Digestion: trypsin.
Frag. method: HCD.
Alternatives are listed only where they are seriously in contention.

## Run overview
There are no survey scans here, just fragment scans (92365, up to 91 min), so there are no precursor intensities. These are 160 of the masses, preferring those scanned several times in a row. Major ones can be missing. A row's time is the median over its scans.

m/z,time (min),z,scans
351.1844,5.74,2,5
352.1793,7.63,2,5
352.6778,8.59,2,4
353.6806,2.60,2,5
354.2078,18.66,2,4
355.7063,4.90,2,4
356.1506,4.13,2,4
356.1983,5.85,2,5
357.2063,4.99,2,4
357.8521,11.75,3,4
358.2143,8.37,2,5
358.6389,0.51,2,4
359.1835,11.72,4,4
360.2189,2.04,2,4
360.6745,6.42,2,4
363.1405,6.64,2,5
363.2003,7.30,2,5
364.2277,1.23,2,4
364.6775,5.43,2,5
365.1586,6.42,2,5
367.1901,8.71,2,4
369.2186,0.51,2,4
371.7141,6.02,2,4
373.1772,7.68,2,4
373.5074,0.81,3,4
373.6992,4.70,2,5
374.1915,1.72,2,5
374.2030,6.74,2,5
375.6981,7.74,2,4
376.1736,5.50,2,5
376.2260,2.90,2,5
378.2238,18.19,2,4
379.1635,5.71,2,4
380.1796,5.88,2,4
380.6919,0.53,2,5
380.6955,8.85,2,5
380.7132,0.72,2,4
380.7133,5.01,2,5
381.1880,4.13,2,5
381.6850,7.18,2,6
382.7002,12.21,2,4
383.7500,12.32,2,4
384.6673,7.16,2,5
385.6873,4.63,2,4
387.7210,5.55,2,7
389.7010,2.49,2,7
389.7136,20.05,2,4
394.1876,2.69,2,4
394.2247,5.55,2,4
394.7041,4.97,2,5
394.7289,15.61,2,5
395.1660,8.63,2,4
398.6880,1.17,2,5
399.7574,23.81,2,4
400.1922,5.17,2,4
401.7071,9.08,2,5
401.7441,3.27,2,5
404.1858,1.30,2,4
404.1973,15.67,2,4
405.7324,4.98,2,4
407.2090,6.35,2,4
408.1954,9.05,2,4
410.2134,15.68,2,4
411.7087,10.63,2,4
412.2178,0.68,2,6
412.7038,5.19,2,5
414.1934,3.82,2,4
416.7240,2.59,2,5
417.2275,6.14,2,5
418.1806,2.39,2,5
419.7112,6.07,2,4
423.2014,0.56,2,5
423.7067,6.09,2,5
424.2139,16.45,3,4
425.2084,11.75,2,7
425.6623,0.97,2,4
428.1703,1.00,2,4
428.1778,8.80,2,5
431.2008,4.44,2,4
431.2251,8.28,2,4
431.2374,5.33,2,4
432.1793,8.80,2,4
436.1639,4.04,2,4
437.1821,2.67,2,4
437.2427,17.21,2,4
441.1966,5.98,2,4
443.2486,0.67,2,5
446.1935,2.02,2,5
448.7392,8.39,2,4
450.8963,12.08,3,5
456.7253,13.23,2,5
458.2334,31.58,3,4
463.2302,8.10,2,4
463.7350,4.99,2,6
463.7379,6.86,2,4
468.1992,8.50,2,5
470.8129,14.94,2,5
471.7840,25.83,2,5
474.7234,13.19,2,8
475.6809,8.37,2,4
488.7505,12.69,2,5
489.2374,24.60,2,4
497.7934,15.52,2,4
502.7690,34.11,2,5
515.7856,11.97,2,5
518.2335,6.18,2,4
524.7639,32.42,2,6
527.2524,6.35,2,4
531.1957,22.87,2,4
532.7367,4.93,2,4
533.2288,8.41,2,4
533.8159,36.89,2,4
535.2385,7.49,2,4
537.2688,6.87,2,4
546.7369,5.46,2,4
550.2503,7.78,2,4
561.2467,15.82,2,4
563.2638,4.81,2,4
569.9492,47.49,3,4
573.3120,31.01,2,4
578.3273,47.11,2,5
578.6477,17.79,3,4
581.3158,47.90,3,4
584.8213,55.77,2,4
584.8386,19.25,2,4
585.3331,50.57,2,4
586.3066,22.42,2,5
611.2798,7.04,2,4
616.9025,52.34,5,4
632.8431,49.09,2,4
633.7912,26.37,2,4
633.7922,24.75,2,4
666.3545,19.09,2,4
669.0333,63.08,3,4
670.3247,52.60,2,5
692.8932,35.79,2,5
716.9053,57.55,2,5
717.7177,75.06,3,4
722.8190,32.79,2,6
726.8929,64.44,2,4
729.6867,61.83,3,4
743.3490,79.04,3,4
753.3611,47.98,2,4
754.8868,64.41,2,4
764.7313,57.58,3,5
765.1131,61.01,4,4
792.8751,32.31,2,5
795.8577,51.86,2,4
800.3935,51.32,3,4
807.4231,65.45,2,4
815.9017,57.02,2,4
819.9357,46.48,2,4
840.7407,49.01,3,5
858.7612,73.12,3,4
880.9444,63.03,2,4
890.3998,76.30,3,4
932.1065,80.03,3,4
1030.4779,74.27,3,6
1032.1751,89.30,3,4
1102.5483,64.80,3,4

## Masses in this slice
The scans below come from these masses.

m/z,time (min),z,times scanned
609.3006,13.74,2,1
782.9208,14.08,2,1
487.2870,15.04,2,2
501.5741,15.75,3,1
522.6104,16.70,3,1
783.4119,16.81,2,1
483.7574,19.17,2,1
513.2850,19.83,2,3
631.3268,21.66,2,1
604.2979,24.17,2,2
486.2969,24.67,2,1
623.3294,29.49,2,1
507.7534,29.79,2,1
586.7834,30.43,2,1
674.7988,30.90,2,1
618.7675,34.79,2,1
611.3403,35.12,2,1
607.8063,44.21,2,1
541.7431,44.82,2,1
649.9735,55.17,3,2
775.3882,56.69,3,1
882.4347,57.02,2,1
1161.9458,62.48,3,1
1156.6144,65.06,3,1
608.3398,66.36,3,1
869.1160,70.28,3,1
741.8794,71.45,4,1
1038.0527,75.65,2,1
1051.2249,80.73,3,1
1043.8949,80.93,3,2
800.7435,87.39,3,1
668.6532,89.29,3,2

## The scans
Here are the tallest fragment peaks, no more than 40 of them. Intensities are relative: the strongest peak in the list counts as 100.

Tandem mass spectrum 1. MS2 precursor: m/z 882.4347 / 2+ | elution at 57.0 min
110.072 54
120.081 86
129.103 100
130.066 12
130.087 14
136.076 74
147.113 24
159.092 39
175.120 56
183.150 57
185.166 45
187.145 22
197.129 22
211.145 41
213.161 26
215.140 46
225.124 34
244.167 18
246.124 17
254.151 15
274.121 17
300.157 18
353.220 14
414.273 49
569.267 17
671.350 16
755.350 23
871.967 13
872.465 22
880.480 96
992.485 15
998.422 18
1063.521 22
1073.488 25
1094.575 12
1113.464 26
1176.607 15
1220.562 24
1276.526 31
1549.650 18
Top hit: GLYPLFGESEPDNAVR
Est. probability: 0.90
Alternative assignments: -
Peak identities: immonium F = 120.081, immonium Y = 136.076, y1 = 175.120, y10 = 1073.488, y11 = 1220.562, y6 = 671.350
Another precursor seems to contribute: LVSWYDNEWGYSSR/2 at m/z 881.40, with b2 = 213.161, y5 = 569.267, y6 = 755.350, y9 = 1113.464, y10 = 1276.526

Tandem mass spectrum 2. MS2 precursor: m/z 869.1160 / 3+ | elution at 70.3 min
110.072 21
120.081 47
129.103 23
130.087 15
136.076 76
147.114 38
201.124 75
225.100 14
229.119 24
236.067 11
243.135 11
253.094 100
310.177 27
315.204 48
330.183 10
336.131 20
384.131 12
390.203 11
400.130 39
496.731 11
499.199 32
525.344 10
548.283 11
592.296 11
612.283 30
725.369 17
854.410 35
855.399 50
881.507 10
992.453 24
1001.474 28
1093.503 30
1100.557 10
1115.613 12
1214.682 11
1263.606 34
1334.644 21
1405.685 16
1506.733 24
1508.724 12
Top hit: DIYSALNAVSGHYVSFGPTTPIPAK
Est. probability: 0.90
Alternative assignments: -
Peak identities: immonium Y = 136.076, a2 = 201.124, y3 = 315.204, immonium F = 120.081, y1 = 147.114, b16-NH3++ = 854.410, b2 = 229.119, y1-H2O = 129.103, immonium H = 110.072, y1-NH3 = 130.087, y11 = 1115.613, y12 = 1214.682, y9 = 881.507, y5 = 525.344

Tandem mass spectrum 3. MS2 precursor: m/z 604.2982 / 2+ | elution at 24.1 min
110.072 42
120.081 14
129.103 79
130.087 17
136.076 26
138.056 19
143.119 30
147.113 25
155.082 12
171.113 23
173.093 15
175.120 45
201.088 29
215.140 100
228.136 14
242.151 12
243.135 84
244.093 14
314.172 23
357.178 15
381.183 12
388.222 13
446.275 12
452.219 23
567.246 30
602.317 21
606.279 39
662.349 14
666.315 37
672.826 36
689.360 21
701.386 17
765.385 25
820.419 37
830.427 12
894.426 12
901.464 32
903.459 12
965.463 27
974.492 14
Top hit: unassigned

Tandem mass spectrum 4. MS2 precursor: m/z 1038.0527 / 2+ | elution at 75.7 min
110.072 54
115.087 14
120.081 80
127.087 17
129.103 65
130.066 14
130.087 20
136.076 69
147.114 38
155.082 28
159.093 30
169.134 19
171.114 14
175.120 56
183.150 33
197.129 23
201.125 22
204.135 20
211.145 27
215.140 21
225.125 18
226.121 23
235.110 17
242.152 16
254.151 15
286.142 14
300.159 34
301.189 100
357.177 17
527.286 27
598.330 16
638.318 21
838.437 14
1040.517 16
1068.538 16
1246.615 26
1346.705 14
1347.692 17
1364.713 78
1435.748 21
Top hit: IADVAGLAPGTGTLTVFTNEK
Est. probability: 0.90
Alternative assignments: -
Peak identities: immonium F = 120.081, y13 = 1364.713, y1-H2O = 129.103, y1 = 147.114, b3 = 300.159, b6 = 527.286, internal APG = 226.121, y5 = 638.318, y14 = 1435.748, y1-NH3 = 130.087, internal ADVA = 357.177, y13-NH3 = 1347.692, internal AGL = 242.152, y13-H2O = 1346.705, y7 = 838.437, internal ADV = 286.142

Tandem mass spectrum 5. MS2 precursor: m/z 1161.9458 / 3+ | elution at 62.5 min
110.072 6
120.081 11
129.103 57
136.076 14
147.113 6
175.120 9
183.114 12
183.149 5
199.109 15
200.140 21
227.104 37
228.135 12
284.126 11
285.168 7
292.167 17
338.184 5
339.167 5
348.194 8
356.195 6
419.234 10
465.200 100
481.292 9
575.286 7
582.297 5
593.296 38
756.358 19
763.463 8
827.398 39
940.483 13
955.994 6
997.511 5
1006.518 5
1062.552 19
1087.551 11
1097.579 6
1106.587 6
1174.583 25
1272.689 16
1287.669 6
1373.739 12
Top hit: RQPVGPKPGFM(+15.99)VEGATLETVTPIPYDVVNDLK
Est. probability: 0.90
Alternative assignments: -
Peak identities: y1-H2O = 129.103, y9 = 1062.552, y11 = 1272.689, immonium Y = 136.076, y12 = 1373.739, y20++ = 1087.551, immonium F = 120.081, b4 = 481.292, b7 = 763.463, b2 = 285.168, b18++ = 955.994, y1 = 147.113, b21++ = 1106.587, b21-H2O++ = 1097.579, b19-H2O++ = 997.511, b19++ = 1006.518

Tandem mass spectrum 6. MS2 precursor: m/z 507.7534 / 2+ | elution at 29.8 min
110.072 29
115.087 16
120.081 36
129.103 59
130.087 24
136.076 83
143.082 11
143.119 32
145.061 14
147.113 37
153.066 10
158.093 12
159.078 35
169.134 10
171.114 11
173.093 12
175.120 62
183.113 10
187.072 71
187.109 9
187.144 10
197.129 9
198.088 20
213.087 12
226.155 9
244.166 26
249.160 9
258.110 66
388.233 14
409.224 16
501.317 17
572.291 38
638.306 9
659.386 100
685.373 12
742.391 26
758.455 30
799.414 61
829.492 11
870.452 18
Top hit: GSAGGLYSFR
Est. probability: 0.99
Alternative assignments: -
Peak identities: immonium Y = 136.076, y1 = 175.120, y7 = 799.414, y4 = 572.291, immonium F = 120.081, y6 = 742.391, b3-H2O = 198.088, y8 = 870.452, y3 = 409.224, b2 = 145.061, y1-NH3 = 158.093, y5 = 685.373

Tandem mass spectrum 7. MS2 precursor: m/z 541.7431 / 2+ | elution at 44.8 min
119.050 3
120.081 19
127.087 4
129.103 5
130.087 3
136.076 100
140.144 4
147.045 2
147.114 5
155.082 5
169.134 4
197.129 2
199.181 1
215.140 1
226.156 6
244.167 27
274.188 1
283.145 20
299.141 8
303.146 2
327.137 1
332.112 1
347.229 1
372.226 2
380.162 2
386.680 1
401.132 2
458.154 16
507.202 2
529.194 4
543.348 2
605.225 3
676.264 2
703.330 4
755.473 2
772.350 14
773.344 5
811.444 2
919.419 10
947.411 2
Top hit: no peptide assigned

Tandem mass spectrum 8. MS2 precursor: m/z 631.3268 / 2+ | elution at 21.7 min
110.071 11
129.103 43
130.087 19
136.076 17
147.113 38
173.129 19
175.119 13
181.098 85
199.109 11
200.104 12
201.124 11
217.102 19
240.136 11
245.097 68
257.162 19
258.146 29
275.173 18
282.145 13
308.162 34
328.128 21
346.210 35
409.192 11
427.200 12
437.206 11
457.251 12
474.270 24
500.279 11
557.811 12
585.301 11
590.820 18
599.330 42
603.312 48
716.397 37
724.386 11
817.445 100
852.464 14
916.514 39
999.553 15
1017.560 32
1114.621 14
Top hit: M(+15.99)PTVTIEQAQK
Est. probability: 0.99
Alternative assignments: -
Peak identities: y7 = 817.445, b2-CH4SO = 181.098, b2 = 245.097, y5 = 603.312, y1-H2O = 129.103, precursor-CH4SO++ = 599.330, y8 = 916.514, y1 = 147.113, y6 = 716.397, y3 = 346.210, y9 = 1017.560, y2-NH3 = 258.146, y4 = 474.270, internal TV-CO = 173.129, y1-NH3 = 130.087, a2 = 217.102, y2-H2O = 257.162, y2 = 275.173, y9-H2O = 999.553, y10 = 1114.621, b3-CH4SO = 282.145, internal QA = 200.104, y10++ = 557.811, b4-H2O = 427.200, internal PT = 199.109, y9-H2O++ = 500.279, b7-CH4SO = 724.386, y5-H2O = 585.301, internal TV = 201.124

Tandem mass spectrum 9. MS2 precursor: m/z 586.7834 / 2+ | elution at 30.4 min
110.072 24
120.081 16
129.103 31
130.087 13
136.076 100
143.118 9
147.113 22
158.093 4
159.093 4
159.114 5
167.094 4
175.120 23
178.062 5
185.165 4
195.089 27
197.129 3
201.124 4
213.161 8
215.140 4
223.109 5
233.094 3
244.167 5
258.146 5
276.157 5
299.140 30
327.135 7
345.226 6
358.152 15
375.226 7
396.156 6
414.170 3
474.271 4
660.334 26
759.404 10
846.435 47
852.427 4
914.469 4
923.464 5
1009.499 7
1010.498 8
Top hit: YYSVGEEIGR
Est. probability: 0.99
Alternative assignments: -
Peak identities: immonium Y = 136.076, y8 = 846.435, a2 = 299.140, y6 = 660.334, y1 = 175.120, y7 = 759.404, y9 iso1 = 1010.498, y9 = 1009.499, b2 = 327.135, b3-H2O = 396.156, y3 = 345.226, y1-NH3 = 158.093, y4 = 474.271, b3 = 414.170

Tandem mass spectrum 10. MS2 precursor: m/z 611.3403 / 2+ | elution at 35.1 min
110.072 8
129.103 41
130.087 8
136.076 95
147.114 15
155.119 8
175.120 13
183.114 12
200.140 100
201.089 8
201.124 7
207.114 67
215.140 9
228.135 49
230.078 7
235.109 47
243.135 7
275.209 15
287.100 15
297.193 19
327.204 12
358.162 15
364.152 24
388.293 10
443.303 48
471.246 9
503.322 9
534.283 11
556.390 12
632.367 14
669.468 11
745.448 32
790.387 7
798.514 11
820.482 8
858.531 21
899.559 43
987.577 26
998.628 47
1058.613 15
Top hit: YAEILEDLKK
Est. probability: 0.99
Alternative assignments: -
Peak identities: immonium Y = 136.076, a2 = 207.114, b2 = 235.109, y1-H2O = 129.103, y6 = 745.448, y8 = 987.577, b3 = 364.152, y7 = 858.531, internal LED = 358.162, y9 = 1058.613, y1 = 147.114, y2 = 275.209, y5 = 632.367, y3 = 388.293, internal ILED = 471.246, internal EI-CO = 215.140, y4 = 503.322, internal AE = 201.089, y1-NH3 = 130.087, internal EI = 243.135

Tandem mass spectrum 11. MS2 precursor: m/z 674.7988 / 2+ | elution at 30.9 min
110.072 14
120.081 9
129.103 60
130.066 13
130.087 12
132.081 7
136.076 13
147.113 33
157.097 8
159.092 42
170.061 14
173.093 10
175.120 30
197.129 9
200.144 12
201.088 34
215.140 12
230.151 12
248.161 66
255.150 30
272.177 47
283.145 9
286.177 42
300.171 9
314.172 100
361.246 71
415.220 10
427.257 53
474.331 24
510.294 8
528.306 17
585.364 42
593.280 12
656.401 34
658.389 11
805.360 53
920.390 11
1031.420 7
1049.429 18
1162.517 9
Top hit: WLEDPDSEETK
Est. probability: 0.99
Alternative assignments: -
Peak identities: y2 = 248.161, y1-H2O = 129.103, y7 = 805.360, a2 = 272.177, immonium W = 159.092, y1 = 147.113, y9 = 1049.429, y1-NH3 = 130.087, y5 = 593.280, y2-H2O = 230.151, y8 = 920.390, b2 = 300.171, y10 = 1162.517, y9-H2O = 1031.420

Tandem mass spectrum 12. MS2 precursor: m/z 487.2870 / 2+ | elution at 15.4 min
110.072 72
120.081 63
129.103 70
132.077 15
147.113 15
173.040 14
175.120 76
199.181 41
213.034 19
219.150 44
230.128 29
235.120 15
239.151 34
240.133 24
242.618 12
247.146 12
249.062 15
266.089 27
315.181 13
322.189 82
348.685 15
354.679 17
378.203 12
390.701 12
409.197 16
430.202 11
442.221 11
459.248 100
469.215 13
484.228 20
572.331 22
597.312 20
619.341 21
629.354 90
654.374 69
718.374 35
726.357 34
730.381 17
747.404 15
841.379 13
Top hit: LLQSGQVTK
Est. probability: 0.90
Alternative assignments: -
Peak identities: y1-H2O = 129.103, a2 = 199.181, y6 = 619.341, y7-NH3 = 730.381, y1 = 147.113, y7 = 747.404

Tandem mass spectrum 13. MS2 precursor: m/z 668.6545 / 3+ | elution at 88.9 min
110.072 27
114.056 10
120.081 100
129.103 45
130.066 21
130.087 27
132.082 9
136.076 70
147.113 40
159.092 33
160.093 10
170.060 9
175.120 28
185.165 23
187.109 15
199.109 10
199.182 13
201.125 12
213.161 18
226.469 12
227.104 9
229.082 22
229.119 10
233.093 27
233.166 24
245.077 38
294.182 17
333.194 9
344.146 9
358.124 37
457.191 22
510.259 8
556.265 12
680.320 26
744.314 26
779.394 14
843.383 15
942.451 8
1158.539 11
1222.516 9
Top hit: (+42.01)-ADEVVLLDTYVSM(+15.99)FGMR
Est. probability: 0.75
Alternative assignments: (+42.01)-ADEVVLLDTYVSMFGM(+15.99)R, probability 0.25
Peak identities (best match): immonium F = 120.081, immonium Y = 136.076, internal DE = 245.077, b3 = 358.124, y1 = 175.120, y6 = 744.314, y6-CH4SO = 680.320, internal VL-CO = 185.165, b2 = 229.082, b4 = 457.191, internal VL = 213.161, y7 = 843.383, internal VS = 187.109, internal EV-CO = 201.125, b5 = 556.265, b1 = 114.056, internal EV = 229.119, y10 = 1222.516, internal DEV = 344.146, y8-CH4SO = 942.451, y4 = 510.259

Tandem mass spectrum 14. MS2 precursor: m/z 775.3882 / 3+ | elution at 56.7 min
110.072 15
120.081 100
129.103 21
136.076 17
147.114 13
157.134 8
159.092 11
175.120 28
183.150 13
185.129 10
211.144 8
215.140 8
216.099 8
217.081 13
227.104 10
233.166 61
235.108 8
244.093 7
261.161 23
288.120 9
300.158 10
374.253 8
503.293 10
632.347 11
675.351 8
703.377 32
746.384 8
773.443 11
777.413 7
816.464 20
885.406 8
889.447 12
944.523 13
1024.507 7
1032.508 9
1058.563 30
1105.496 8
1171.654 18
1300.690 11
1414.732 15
Top hit: LFSEATNFNELNQLAEEAKR
Est. probability: 0.99
Alternative assignments: -
Peak identities: immonium F = 120.081, a2 = 233.166, y6 = 703.377, y9 = 1058.563, y1 = 175.120, b2 = 261.161, y7 = 816.464, y10 = 1171.654, y12 = 1414.732, y8 = 944.523, y11 = 1300.690, internal LA = 185.129, y4 = 503.293, y18++ = 1032.508, internal SEA = 288.120, internal LA-CO = 157.134, internal TN = 216.099, internal FS = 235.108, y3 = 374.253, internal NE = 244.093

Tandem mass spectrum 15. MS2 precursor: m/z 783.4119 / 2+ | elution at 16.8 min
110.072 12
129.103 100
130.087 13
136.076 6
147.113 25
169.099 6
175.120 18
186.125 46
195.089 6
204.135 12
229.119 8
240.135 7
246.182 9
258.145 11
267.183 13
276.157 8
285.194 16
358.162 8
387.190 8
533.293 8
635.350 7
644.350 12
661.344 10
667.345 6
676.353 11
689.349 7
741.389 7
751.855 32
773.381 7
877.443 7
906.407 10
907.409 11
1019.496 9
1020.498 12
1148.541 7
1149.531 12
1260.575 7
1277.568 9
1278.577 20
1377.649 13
Top hit: RLIYTN(+0.98)DKGEEVK
Est. probability: 0.55
Alternative assignments: something unlisted, probability 0.45
Peak identities: y1-H2O = 129.103, y1 = 147.113, y1-NH3 = 130.087, y9 = 1020.498, y2 = 246.182, b7 = 877.443, immonium Y = 136.076

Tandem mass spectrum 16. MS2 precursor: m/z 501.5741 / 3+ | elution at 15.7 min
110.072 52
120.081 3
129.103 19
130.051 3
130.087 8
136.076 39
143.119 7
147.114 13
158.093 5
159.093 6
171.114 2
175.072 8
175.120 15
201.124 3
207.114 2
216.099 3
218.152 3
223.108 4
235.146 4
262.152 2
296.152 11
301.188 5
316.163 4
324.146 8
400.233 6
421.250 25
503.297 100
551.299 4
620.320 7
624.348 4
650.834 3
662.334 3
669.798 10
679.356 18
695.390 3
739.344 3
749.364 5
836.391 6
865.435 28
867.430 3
Top hit: DSSQEDPREVAAAK
Est. probability: 0.90
Alternative assignments: -
Peak identities: y8++ = 421.250, y1-H2O = 129.103, y1 = 147.114, b13-H2O++ = 669.798, y1-NH3 = 130.087, a2 = 175.072, y2 = 218.152, y12++ = 650.834, y2-NH3 = 201.124

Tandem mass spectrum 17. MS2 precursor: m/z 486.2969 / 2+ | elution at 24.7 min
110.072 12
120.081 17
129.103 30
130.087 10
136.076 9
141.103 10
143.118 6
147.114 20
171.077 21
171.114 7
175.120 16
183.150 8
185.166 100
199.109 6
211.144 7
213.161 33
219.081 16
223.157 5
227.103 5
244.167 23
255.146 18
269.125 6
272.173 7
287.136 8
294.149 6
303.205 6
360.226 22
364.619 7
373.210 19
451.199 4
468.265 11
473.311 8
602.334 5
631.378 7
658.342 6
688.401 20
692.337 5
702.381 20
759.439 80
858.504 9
Top hit: LVAGSAIGGVK
Est. probability: 0.99
Alternative assignments: -
Peak identities: a2 = 185.166, y9 = 759.439, b2 = 213.161, y1-H2O = 129.103, y4 = 360.226, y8 = 688.401, y1 = 147.114, y1-NH3 = 130.087, y10 = 858.504, internal AGSA = 287.136, y5 = 473.311, internal VA = 171.114, y7 = 631.378, internal VA-CO = 143.118, y3 = 303.205

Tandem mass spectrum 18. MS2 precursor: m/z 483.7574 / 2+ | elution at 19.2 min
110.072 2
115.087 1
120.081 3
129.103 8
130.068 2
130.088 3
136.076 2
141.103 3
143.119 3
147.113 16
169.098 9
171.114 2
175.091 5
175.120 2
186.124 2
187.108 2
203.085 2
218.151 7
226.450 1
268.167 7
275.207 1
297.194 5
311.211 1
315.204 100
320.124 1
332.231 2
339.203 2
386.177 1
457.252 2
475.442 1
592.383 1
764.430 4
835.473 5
Top hit: MAGDFLGKK
Est. probability: 0.99
Alternative assignments: -
Peak identities: y3-NH3 = 315.204, y1 = 147.113, y1-H2O = 129.103, a2 = 175.091, y8 = 835.473, y7 = 764.430, internal LG-CO = 143.119, y1-NH3 = 130.088, immonium F = 120.081, internal GK = 186.124, internal LG = 171.114, b2 = 203.085, y3 = 332.231, y5 = 592.383, internal GDF = 320.124, y2 = 275.207

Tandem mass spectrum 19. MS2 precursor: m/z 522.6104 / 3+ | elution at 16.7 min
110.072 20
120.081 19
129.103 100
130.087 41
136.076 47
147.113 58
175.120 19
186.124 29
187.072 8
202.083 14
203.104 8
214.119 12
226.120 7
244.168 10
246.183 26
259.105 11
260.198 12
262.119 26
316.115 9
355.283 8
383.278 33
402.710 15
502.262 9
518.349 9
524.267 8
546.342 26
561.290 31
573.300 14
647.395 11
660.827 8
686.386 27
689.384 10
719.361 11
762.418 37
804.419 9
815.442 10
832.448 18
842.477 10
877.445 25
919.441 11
Top hit: RLIYTN(+0.98)DKGEEVK
Est. probability: 0.99
Alternative assignments: -
Peak identities: y1-H2O = 129.103, y1 = 147.113, immonium Y = 136.076, y1-NH3 = 130.087, b6 = 762.418, b3 = 383.278, y5 = 561.290, internal KG = 186.124, b4 = 546.342, y2 = 246.183, b7 = 877.445, y7++ = 402.710, b5 = 647.395, y8 = 919.441, y6 = 689.384, internal GEE = 316.115, a4 = 518.349, y7 = 804.419, internal GE = 187.072, a3 = 355.283, b11++ = 660.827

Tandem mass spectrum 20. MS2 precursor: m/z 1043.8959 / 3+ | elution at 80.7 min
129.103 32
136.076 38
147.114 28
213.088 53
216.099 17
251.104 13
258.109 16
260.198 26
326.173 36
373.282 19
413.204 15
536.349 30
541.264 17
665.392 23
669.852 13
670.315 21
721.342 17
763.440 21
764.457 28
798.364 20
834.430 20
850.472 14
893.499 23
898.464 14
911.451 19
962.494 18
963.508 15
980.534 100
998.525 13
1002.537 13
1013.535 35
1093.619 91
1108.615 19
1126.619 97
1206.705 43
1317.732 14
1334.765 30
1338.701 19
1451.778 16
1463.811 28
Top hit: KKYETLSYLPDLSQEQLLSEVEYLLK
Est. probability: 0.99
Alternative assignments: -
Peak identities: y8 = 980.534, b9 = 1126.619, y9 = 1093.619, internal PD = 213.088, y10 = 1206.705, immonium Y = 136.076, internal LPD = 326.173, b8 = 1013.535, b2++ = 129.103, y4 = 536.349, y11 = 1334.765, y1 = 147.114, y6 = 764.457, y12 = 1463.811, y2 = 260.198, y5 = 665.392, y7 = 893.499, b6 = 763.440, b11 = 1338.701, b9-H2O = 1108.615, y3 = 373.282, b16++ = 962.494, internal PDLSQ = 541.264, internal SQ = 216.099, internal QE = 258.109, b12 = 1451.778, internal PDLS = 413.204, y8-NH3 = 963.508, b7 = 850.472, y11-NH3 = 1317.732, b15++ = 898.464, internal SY = 251.104, b11++ = 669.852, y17++ = 1002.537

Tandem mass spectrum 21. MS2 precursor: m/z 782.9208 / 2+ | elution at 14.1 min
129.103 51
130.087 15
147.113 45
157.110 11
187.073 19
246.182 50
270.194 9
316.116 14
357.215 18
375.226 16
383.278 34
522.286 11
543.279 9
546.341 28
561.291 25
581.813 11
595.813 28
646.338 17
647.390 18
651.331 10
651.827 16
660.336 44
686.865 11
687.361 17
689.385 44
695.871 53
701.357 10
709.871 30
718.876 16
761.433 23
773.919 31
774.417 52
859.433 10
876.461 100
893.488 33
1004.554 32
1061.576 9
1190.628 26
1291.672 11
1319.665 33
Compared with scan 19, the neutral mass is about 0.98 Da lighter. The peaks in common include that scan's b3, b4, b5, y1, y2, y5 and y6. Moved by the same mass, divided by the ion's charge: that scan's b6 to 761.433, b7 to 876.461, b11++ to 660.336.
Top hit: RLIYTNDKGEEVK
Est. probability: 0.99
Alternative assignments: -
Peak identities: b7 = 876.461, y12-H2O++ = 695.871, precursor-NH3++ = 774.417, y1-H2O = 129.103, y2 = 246.182, y1 = 147.113, b11++ = 660.336, y6 = 689.385, b3 = 383.278, b11 = 1319.665, b8 = 1004.554, precursor-H2O++ = 773.919, b12++ = 709.871, b4 = 546.341, b10++ = 595.813, b10 = 1190.628, y5 = 561.291, b6 = 761.433, internal GE = 187.073, b5 = 647.390, y3-H2O = 357.215, b11-NH3++ = 651.827, y3 = 375.226, y1-NH3 = 130.087, internal GEE = 316.116, a11 = 1291.672, b9-H2O++ = 522.286, b7-NH3 = 859.433, b11-H2O++ = 651.331, b12-NH3++ = 701.357, b9 = 1061.576, b2 = 270.194, y5-H2O = 543.279

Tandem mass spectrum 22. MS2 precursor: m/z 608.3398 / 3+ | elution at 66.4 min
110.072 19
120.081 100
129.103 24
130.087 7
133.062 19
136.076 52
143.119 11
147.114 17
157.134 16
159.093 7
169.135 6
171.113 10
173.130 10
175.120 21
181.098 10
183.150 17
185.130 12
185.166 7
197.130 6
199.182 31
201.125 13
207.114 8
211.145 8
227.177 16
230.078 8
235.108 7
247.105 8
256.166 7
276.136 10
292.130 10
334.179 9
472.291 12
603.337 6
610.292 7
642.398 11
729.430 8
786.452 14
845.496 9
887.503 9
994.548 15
Top hit: YQTVLIFATGSGISPIR
Est. probability: 0.90
Alternative assignments: -
Peak identities: immonium F = 120.081, immonium Y = 136.076, y1 = 175.120, y8 = 786.452, y4 = 472.291, y6 = 642.398, b2 = 292.130, y9 = 887.503, y7 = 729.430

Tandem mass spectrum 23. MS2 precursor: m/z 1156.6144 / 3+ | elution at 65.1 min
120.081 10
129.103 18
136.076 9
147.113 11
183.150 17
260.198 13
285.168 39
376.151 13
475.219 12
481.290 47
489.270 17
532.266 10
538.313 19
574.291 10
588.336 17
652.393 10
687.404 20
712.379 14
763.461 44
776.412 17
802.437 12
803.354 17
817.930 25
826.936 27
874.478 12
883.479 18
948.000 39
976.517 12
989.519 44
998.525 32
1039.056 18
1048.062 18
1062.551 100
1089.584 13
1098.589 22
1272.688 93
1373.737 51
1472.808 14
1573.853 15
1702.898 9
Against scan 5, this peptide measures about 15.99 Da lighter. Shared peaks include that scan's b2, b4, b7, y1, y9, y11 and y12. Moved by the same mass, divided by the ion's charge: scan 5's b18++ to 948.000, b19++ to 998.525, b21++ to 1098.589.
Top hit: RQPVGPKPGFMVEGATLETVTPIPYDVVNDLK
Est. probability: 0.99
Alternative assignments: -
Peak identities: y9 = 1062.551, y11 = 1272.688, y12 = 1373.737, b4 = 481.290, b7 = 763.461, b19-H2O++ = 989.519, b18++ = 948.000, b2 = 285.168, b19++ = 998.525, b16++ = 826.936, b16-H2O++ = 817.930, b21++ = 1098.589, y6 = 687.404, b5 = 538.313, b20++ = 1048.062, b17++ = 883.479, y1-H2O = 129.103, b20-H2O++ = 1039.056, b15++ = 776.412, y4 = 489.270, y5 = 588.336, y14 = 1573.853, y13 = 1472.808, b13++ = 712.379, b21-H2O++ = 1089.584, y2 = 260.198, internal PYD = 376.151, internal PYDV = 475.219, b17-H2O++ = 874.478, y7 = 802.437, y1 = 147.113, immonium F = 120.081, internal PYDVV = 574.291, y15 = 1702.898, immonium Y = 136.076

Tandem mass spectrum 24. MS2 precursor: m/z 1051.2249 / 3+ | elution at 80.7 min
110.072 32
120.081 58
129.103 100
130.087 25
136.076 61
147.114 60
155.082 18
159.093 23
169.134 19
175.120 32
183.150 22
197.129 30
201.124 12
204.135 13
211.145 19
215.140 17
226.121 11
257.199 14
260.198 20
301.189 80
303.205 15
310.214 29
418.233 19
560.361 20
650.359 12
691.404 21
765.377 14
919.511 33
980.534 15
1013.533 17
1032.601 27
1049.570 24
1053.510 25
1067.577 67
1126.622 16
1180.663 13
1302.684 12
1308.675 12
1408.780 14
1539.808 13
Top hit: KKYETLSYLPDLSQEQLLSEVEYLLK and a sodium ion in place of a proton (+21.982 Da), position not fixed by the fragments
Est. probability: 0.40
Alternative assignments: something unlisted, probability 0.60
Peak identities: b2++ = 129.103, immonium Y = 136.076, y1 = 147.114, y1-NH3 = 130.087, y2 = 260.198, b8 = 1013.533, b9 = 1126.622, y8 = 980.534, b2 = 257.199, b22++ = 1308.675, b5 = 650.359

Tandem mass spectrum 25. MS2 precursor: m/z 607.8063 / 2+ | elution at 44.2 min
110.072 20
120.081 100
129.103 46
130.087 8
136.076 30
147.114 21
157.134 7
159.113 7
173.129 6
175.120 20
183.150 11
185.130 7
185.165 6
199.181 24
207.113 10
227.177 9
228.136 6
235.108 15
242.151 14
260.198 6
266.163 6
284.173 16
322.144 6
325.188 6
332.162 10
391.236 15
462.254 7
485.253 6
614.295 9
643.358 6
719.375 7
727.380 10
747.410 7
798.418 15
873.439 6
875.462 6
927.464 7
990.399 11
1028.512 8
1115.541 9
Top hit: VSTEALEYFR
Est. probability: 0.99
Alternative assignments: -
Peak identities: immonium F = 120.081, immonium Y = 136.076, y1 = 175.120, y6 = 798.418, y5 = 727.380, y9 = 1115.541, y4 = 614.295, y8 = 1028.512, internal AL = 185.130, y7 = 927.464, internal AL-CO = 157.134, a2 = 159.113, y3 = 485.253

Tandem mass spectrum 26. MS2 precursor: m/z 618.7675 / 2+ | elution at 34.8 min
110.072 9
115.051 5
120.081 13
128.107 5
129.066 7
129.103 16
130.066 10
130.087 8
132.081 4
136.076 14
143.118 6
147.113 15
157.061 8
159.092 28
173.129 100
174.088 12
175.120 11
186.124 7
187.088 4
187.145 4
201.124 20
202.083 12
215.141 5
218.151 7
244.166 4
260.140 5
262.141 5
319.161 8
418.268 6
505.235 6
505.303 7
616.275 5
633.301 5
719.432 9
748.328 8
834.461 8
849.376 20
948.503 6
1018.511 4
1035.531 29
Top hit: NSWTDQWGDK
Est. probability: 0.99
Alternative assignments: -
Peak identities: immonium W = 159.092, y7 = 849.376, y1-H2O = 129.103, y1 = 147.113, a2 = 174.088, b2 = 202.083, y3 = 319.161, y1-NH3 = 130.087, y6 = 748.328, y5 = 633.301, y5-NH3 = 616.275, y2 = 262.141
Another precursor seems to contribute: SISNDTLSSLAK/2 at m/z 618.33, with b2 = 201.124, y2 = 218.151, y4 = 418.268, y5 = 505.303, y7 = 719.432, y8 = 834.461, y9 = 948.503, b10 = 1018.511, y10 = 1035.531

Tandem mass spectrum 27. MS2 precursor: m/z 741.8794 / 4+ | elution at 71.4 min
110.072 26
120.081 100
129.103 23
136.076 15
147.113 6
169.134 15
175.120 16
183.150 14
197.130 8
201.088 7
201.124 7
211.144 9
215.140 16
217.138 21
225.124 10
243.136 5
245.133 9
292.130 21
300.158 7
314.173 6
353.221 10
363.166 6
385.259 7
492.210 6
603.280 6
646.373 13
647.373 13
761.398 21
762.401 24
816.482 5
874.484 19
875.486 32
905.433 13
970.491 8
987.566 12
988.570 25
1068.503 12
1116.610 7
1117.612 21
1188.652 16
Top hit: IMSPNAGELIHEAVLALHYGASSEDIAR
Est. probability: 0.60
Alternative assignments: something unlisted, probability 0.40
Peak identities: immonium H = 110.072, a2 = 217.138, y1 = 175.120, immonium Y = 136.076, y9 = 905.433, y10 = 1068.503, b2 = 245.133, y11++ = 603.280

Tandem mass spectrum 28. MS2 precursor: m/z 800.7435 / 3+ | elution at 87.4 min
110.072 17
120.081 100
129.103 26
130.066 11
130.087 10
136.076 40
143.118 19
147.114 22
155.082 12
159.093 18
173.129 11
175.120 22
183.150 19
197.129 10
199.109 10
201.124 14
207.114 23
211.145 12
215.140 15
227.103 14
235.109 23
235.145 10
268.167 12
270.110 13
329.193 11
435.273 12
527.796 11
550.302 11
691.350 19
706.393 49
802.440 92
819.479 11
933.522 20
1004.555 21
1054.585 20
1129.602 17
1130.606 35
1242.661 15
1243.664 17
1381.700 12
Top hit: SFFPYMQGPDLLANLGVDIFR
Est. probability: 0.90
Alternative assignments: -
Peak identities: immonium F = 120.081, y6 = 706.393, immonium Y = 136.076, a2 = 207.114, b2 = 235.109, y1 = 175.120, y9 = 1004.555, y8 = 933.522, internal GPD = 270.110, internal GP = 155.082, y3 = 435.273, y7 = 819.479, y4 = 550.302

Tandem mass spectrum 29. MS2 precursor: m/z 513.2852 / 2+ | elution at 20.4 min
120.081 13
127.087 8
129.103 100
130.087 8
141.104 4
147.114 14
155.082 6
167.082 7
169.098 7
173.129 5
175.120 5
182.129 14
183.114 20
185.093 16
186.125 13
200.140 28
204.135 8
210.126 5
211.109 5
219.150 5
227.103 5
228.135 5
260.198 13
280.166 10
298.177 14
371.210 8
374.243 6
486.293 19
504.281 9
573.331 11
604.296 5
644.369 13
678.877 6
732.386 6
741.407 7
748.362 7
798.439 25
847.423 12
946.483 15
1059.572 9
Top hit: QVGPASPEIK
Est. probability: 0.99
Alternative assignments: -
Peak identities: y1-H2O = 129.103, a2 = 200.140, y8 = 798.439, y4 = 486.293, y1 = 147.114, y6 = 644.369, y2 = 260.198, y5 = 573.331, precursor-H2O++ = 504.281, y7++ = 371.210, y1-NH3 = 130.087, b8-H2O = 748.362, b2 = 228.135, b2-H2O = 210.126, b2-NH3 = 211.109

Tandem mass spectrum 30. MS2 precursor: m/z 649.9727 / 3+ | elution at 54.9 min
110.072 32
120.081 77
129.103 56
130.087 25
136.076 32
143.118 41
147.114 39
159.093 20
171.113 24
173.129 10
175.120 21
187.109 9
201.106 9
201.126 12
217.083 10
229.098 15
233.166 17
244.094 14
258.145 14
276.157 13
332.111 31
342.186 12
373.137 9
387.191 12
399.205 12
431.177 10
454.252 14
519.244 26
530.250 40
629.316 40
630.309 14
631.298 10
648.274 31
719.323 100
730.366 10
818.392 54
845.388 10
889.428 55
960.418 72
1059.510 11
Top hit: PMLGMVTDDAVVAENEEK
Est. probability: 0.95
Alternative assignments: -
Peak identities: y6 = 719.323, b9 = 960.418, y1-H2O = 129.103, y7 = 818.392, internal LG-CO = 143.118, b5 = 530.250, b6 = 629.316, y1 = 147.114, internal TDD = 332.111, y4 = 519.244, y1-NH3 = 130.087, internal LG = 171.113, b2 = 229.098, y2-H2O = 258.145, internal EN = 244.094, y2 = 276.157, internal VT = 201.126, b3 = 342.186, y3-H2O = 387.191, b4 = 399.205, internal TD = 217.083, b8 = 845.388, internal VT-CO = 173.129, b7 = 730.366, internal VTDD = 431.177, a2 = 201.106, internal ENE = 373.137

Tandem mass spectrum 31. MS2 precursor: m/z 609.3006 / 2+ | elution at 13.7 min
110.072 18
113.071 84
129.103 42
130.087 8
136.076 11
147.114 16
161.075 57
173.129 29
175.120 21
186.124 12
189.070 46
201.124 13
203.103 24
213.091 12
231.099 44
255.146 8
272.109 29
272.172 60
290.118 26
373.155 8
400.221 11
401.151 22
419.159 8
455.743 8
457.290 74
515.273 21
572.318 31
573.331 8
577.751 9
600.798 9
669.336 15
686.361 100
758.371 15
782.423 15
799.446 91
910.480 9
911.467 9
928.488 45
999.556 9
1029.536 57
Top hit: GMTELNDGKPR
Est. probability: 0.99
Alternative assignments: -
Peak identities: y6 = 686.361, y7 = 799.446, y4 = 457.290, y2 = 272.172, a2 = 161.075, y9 = 1029.536, b2 = 189.070, y8 = 928.488, internal TE = 231.099, y5 = 572.318, b3-H2O = 272.109, b3 = 290.118, internal TE-CO = 203.103, b4-H2O = 401.151, y1 = 175.120, y9++ = 515.273, y6-NH3 = 669.336, y7-NH3 = 782.423, internal GK = 186.124, y8-H2O = 910.480, y8-NH3 = 911.467, y2-NH3 = 255.146, b4 = 419.159, y8-H2O++ = 455.743

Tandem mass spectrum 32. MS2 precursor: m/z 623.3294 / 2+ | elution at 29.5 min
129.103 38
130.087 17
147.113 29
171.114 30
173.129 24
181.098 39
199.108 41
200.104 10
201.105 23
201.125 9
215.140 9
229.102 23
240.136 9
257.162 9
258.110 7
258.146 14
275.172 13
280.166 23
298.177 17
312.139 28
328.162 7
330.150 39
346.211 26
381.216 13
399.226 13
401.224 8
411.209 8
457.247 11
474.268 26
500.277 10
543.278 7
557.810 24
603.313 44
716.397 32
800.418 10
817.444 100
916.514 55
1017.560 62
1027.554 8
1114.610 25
Against scan 8, the neutral mass is about 15.99 Da lighter. Recurring here: scan 8's y4, y5, y6, y7, y8, y9, y10 and y10++. Moved by the same mass: scan 8's b2 to 229.102.
Top hit: MPTVTIEQAQK
Est. probability: 0.99
Alternative assignments: -
Peak identities: y7 = 817.444, y9 = 1017.560, y8 = 916.514, y5 = 603.313, internal PT = 199.108, internal PT-H2O = 181.098, b3 = 330.150, y1-H2O = 129.103, y6 = 716.397, internal PT-CO = 171.114, y1 = 147.113, b3-H2O = 312.139, y4 = 474.268, y3 = 346.211, y10 = 1114.610, internal TV-CO = 173.129, y10++ = 557.810, b2 = 229.102, internal PTV-H2O = 280.166, a2 = 201.105, y1-NH3 = 130.087, internal PTV = 298.177, y2-NH3 = 258.146, y2 = 275.172, internal PTVT = 399.226, y4-NH3 = 457.247, y7-NH3 = 800.418, y9-H2O++ = 500.277, internal QA = 200.104, internal TI = 215.140, internal TV = 201.125, y2-H2O = 257.162, b4-H2O = 411.209, internal QAQ = 328.162, internal EQ = 258.110

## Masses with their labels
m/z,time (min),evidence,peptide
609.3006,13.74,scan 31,GMTELNDGKPR
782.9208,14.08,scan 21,RLIYTNDKGEEVK
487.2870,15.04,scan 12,LLQSGQVTK
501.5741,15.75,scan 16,DSSQEDPREVAAAK
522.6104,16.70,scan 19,RLIYTN(+0.98)DKGEEVK
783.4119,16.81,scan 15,RLIYTN(+0.98)DKGEEVK (uncertain)
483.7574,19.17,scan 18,MAGDFLGKK
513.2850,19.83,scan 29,QVGPASPEIK
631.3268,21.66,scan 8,M(+15.99)PTVTIEQAQK
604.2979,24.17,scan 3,unknown
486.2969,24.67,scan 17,LVAGSAIGGVK
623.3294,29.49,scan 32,MPTVTIEQAQK
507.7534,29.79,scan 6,GSAGGLYSFR
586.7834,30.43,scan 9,YYSVGEEIGR
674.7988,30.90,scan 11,WLEDPDSEETK
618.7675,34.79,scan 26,NSWTDQWGDK
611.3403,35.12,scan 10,YAEILEDLKK
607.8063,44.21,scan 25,VSTEALEYFR
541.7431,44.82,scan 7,unknown
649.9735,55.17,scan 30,PMLGMVTDDAVVAENEEK
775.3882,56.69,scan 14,LFSEATNFNELNQLAEEAKR
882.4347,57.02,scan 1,GLYPLFGESEPDNAVR
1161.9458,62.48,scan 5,RQPVGPKPGFM(+15.99)VEGATLETVTPIPYDVVNDLK
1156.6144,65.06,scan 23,RQPVGPKPGFMVEGATLETVTPIPYDVVNDLK
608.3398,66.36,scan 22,YQTVLIFATGSGISPIR
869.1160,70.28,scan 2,DIYSALNAVSGHYVSFGPTTPIPAK
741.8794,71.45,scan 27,IMSPNAGELIHEAVLALHYGASSEDIAR (uncertain)
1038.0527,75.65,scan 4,IADVAGLAPGTGTLTVFTNEK
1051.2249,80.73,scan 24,"KKYETLSYLPDLSQEQLLSEVEYLLK, carrying a sodium ion in place of a proton (+21.982 Da) at an undetermined site (only a guess)"
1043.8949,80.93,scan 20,KKYETLSYLPDLSQEQLLSEVEYLLK
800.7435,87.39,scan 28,SFFPYMQGPDLLANLGVDIFR
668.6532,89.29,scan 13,(+42.01)-ADEVVLLDTYVSM(+15.99)FGMR (site uncertain)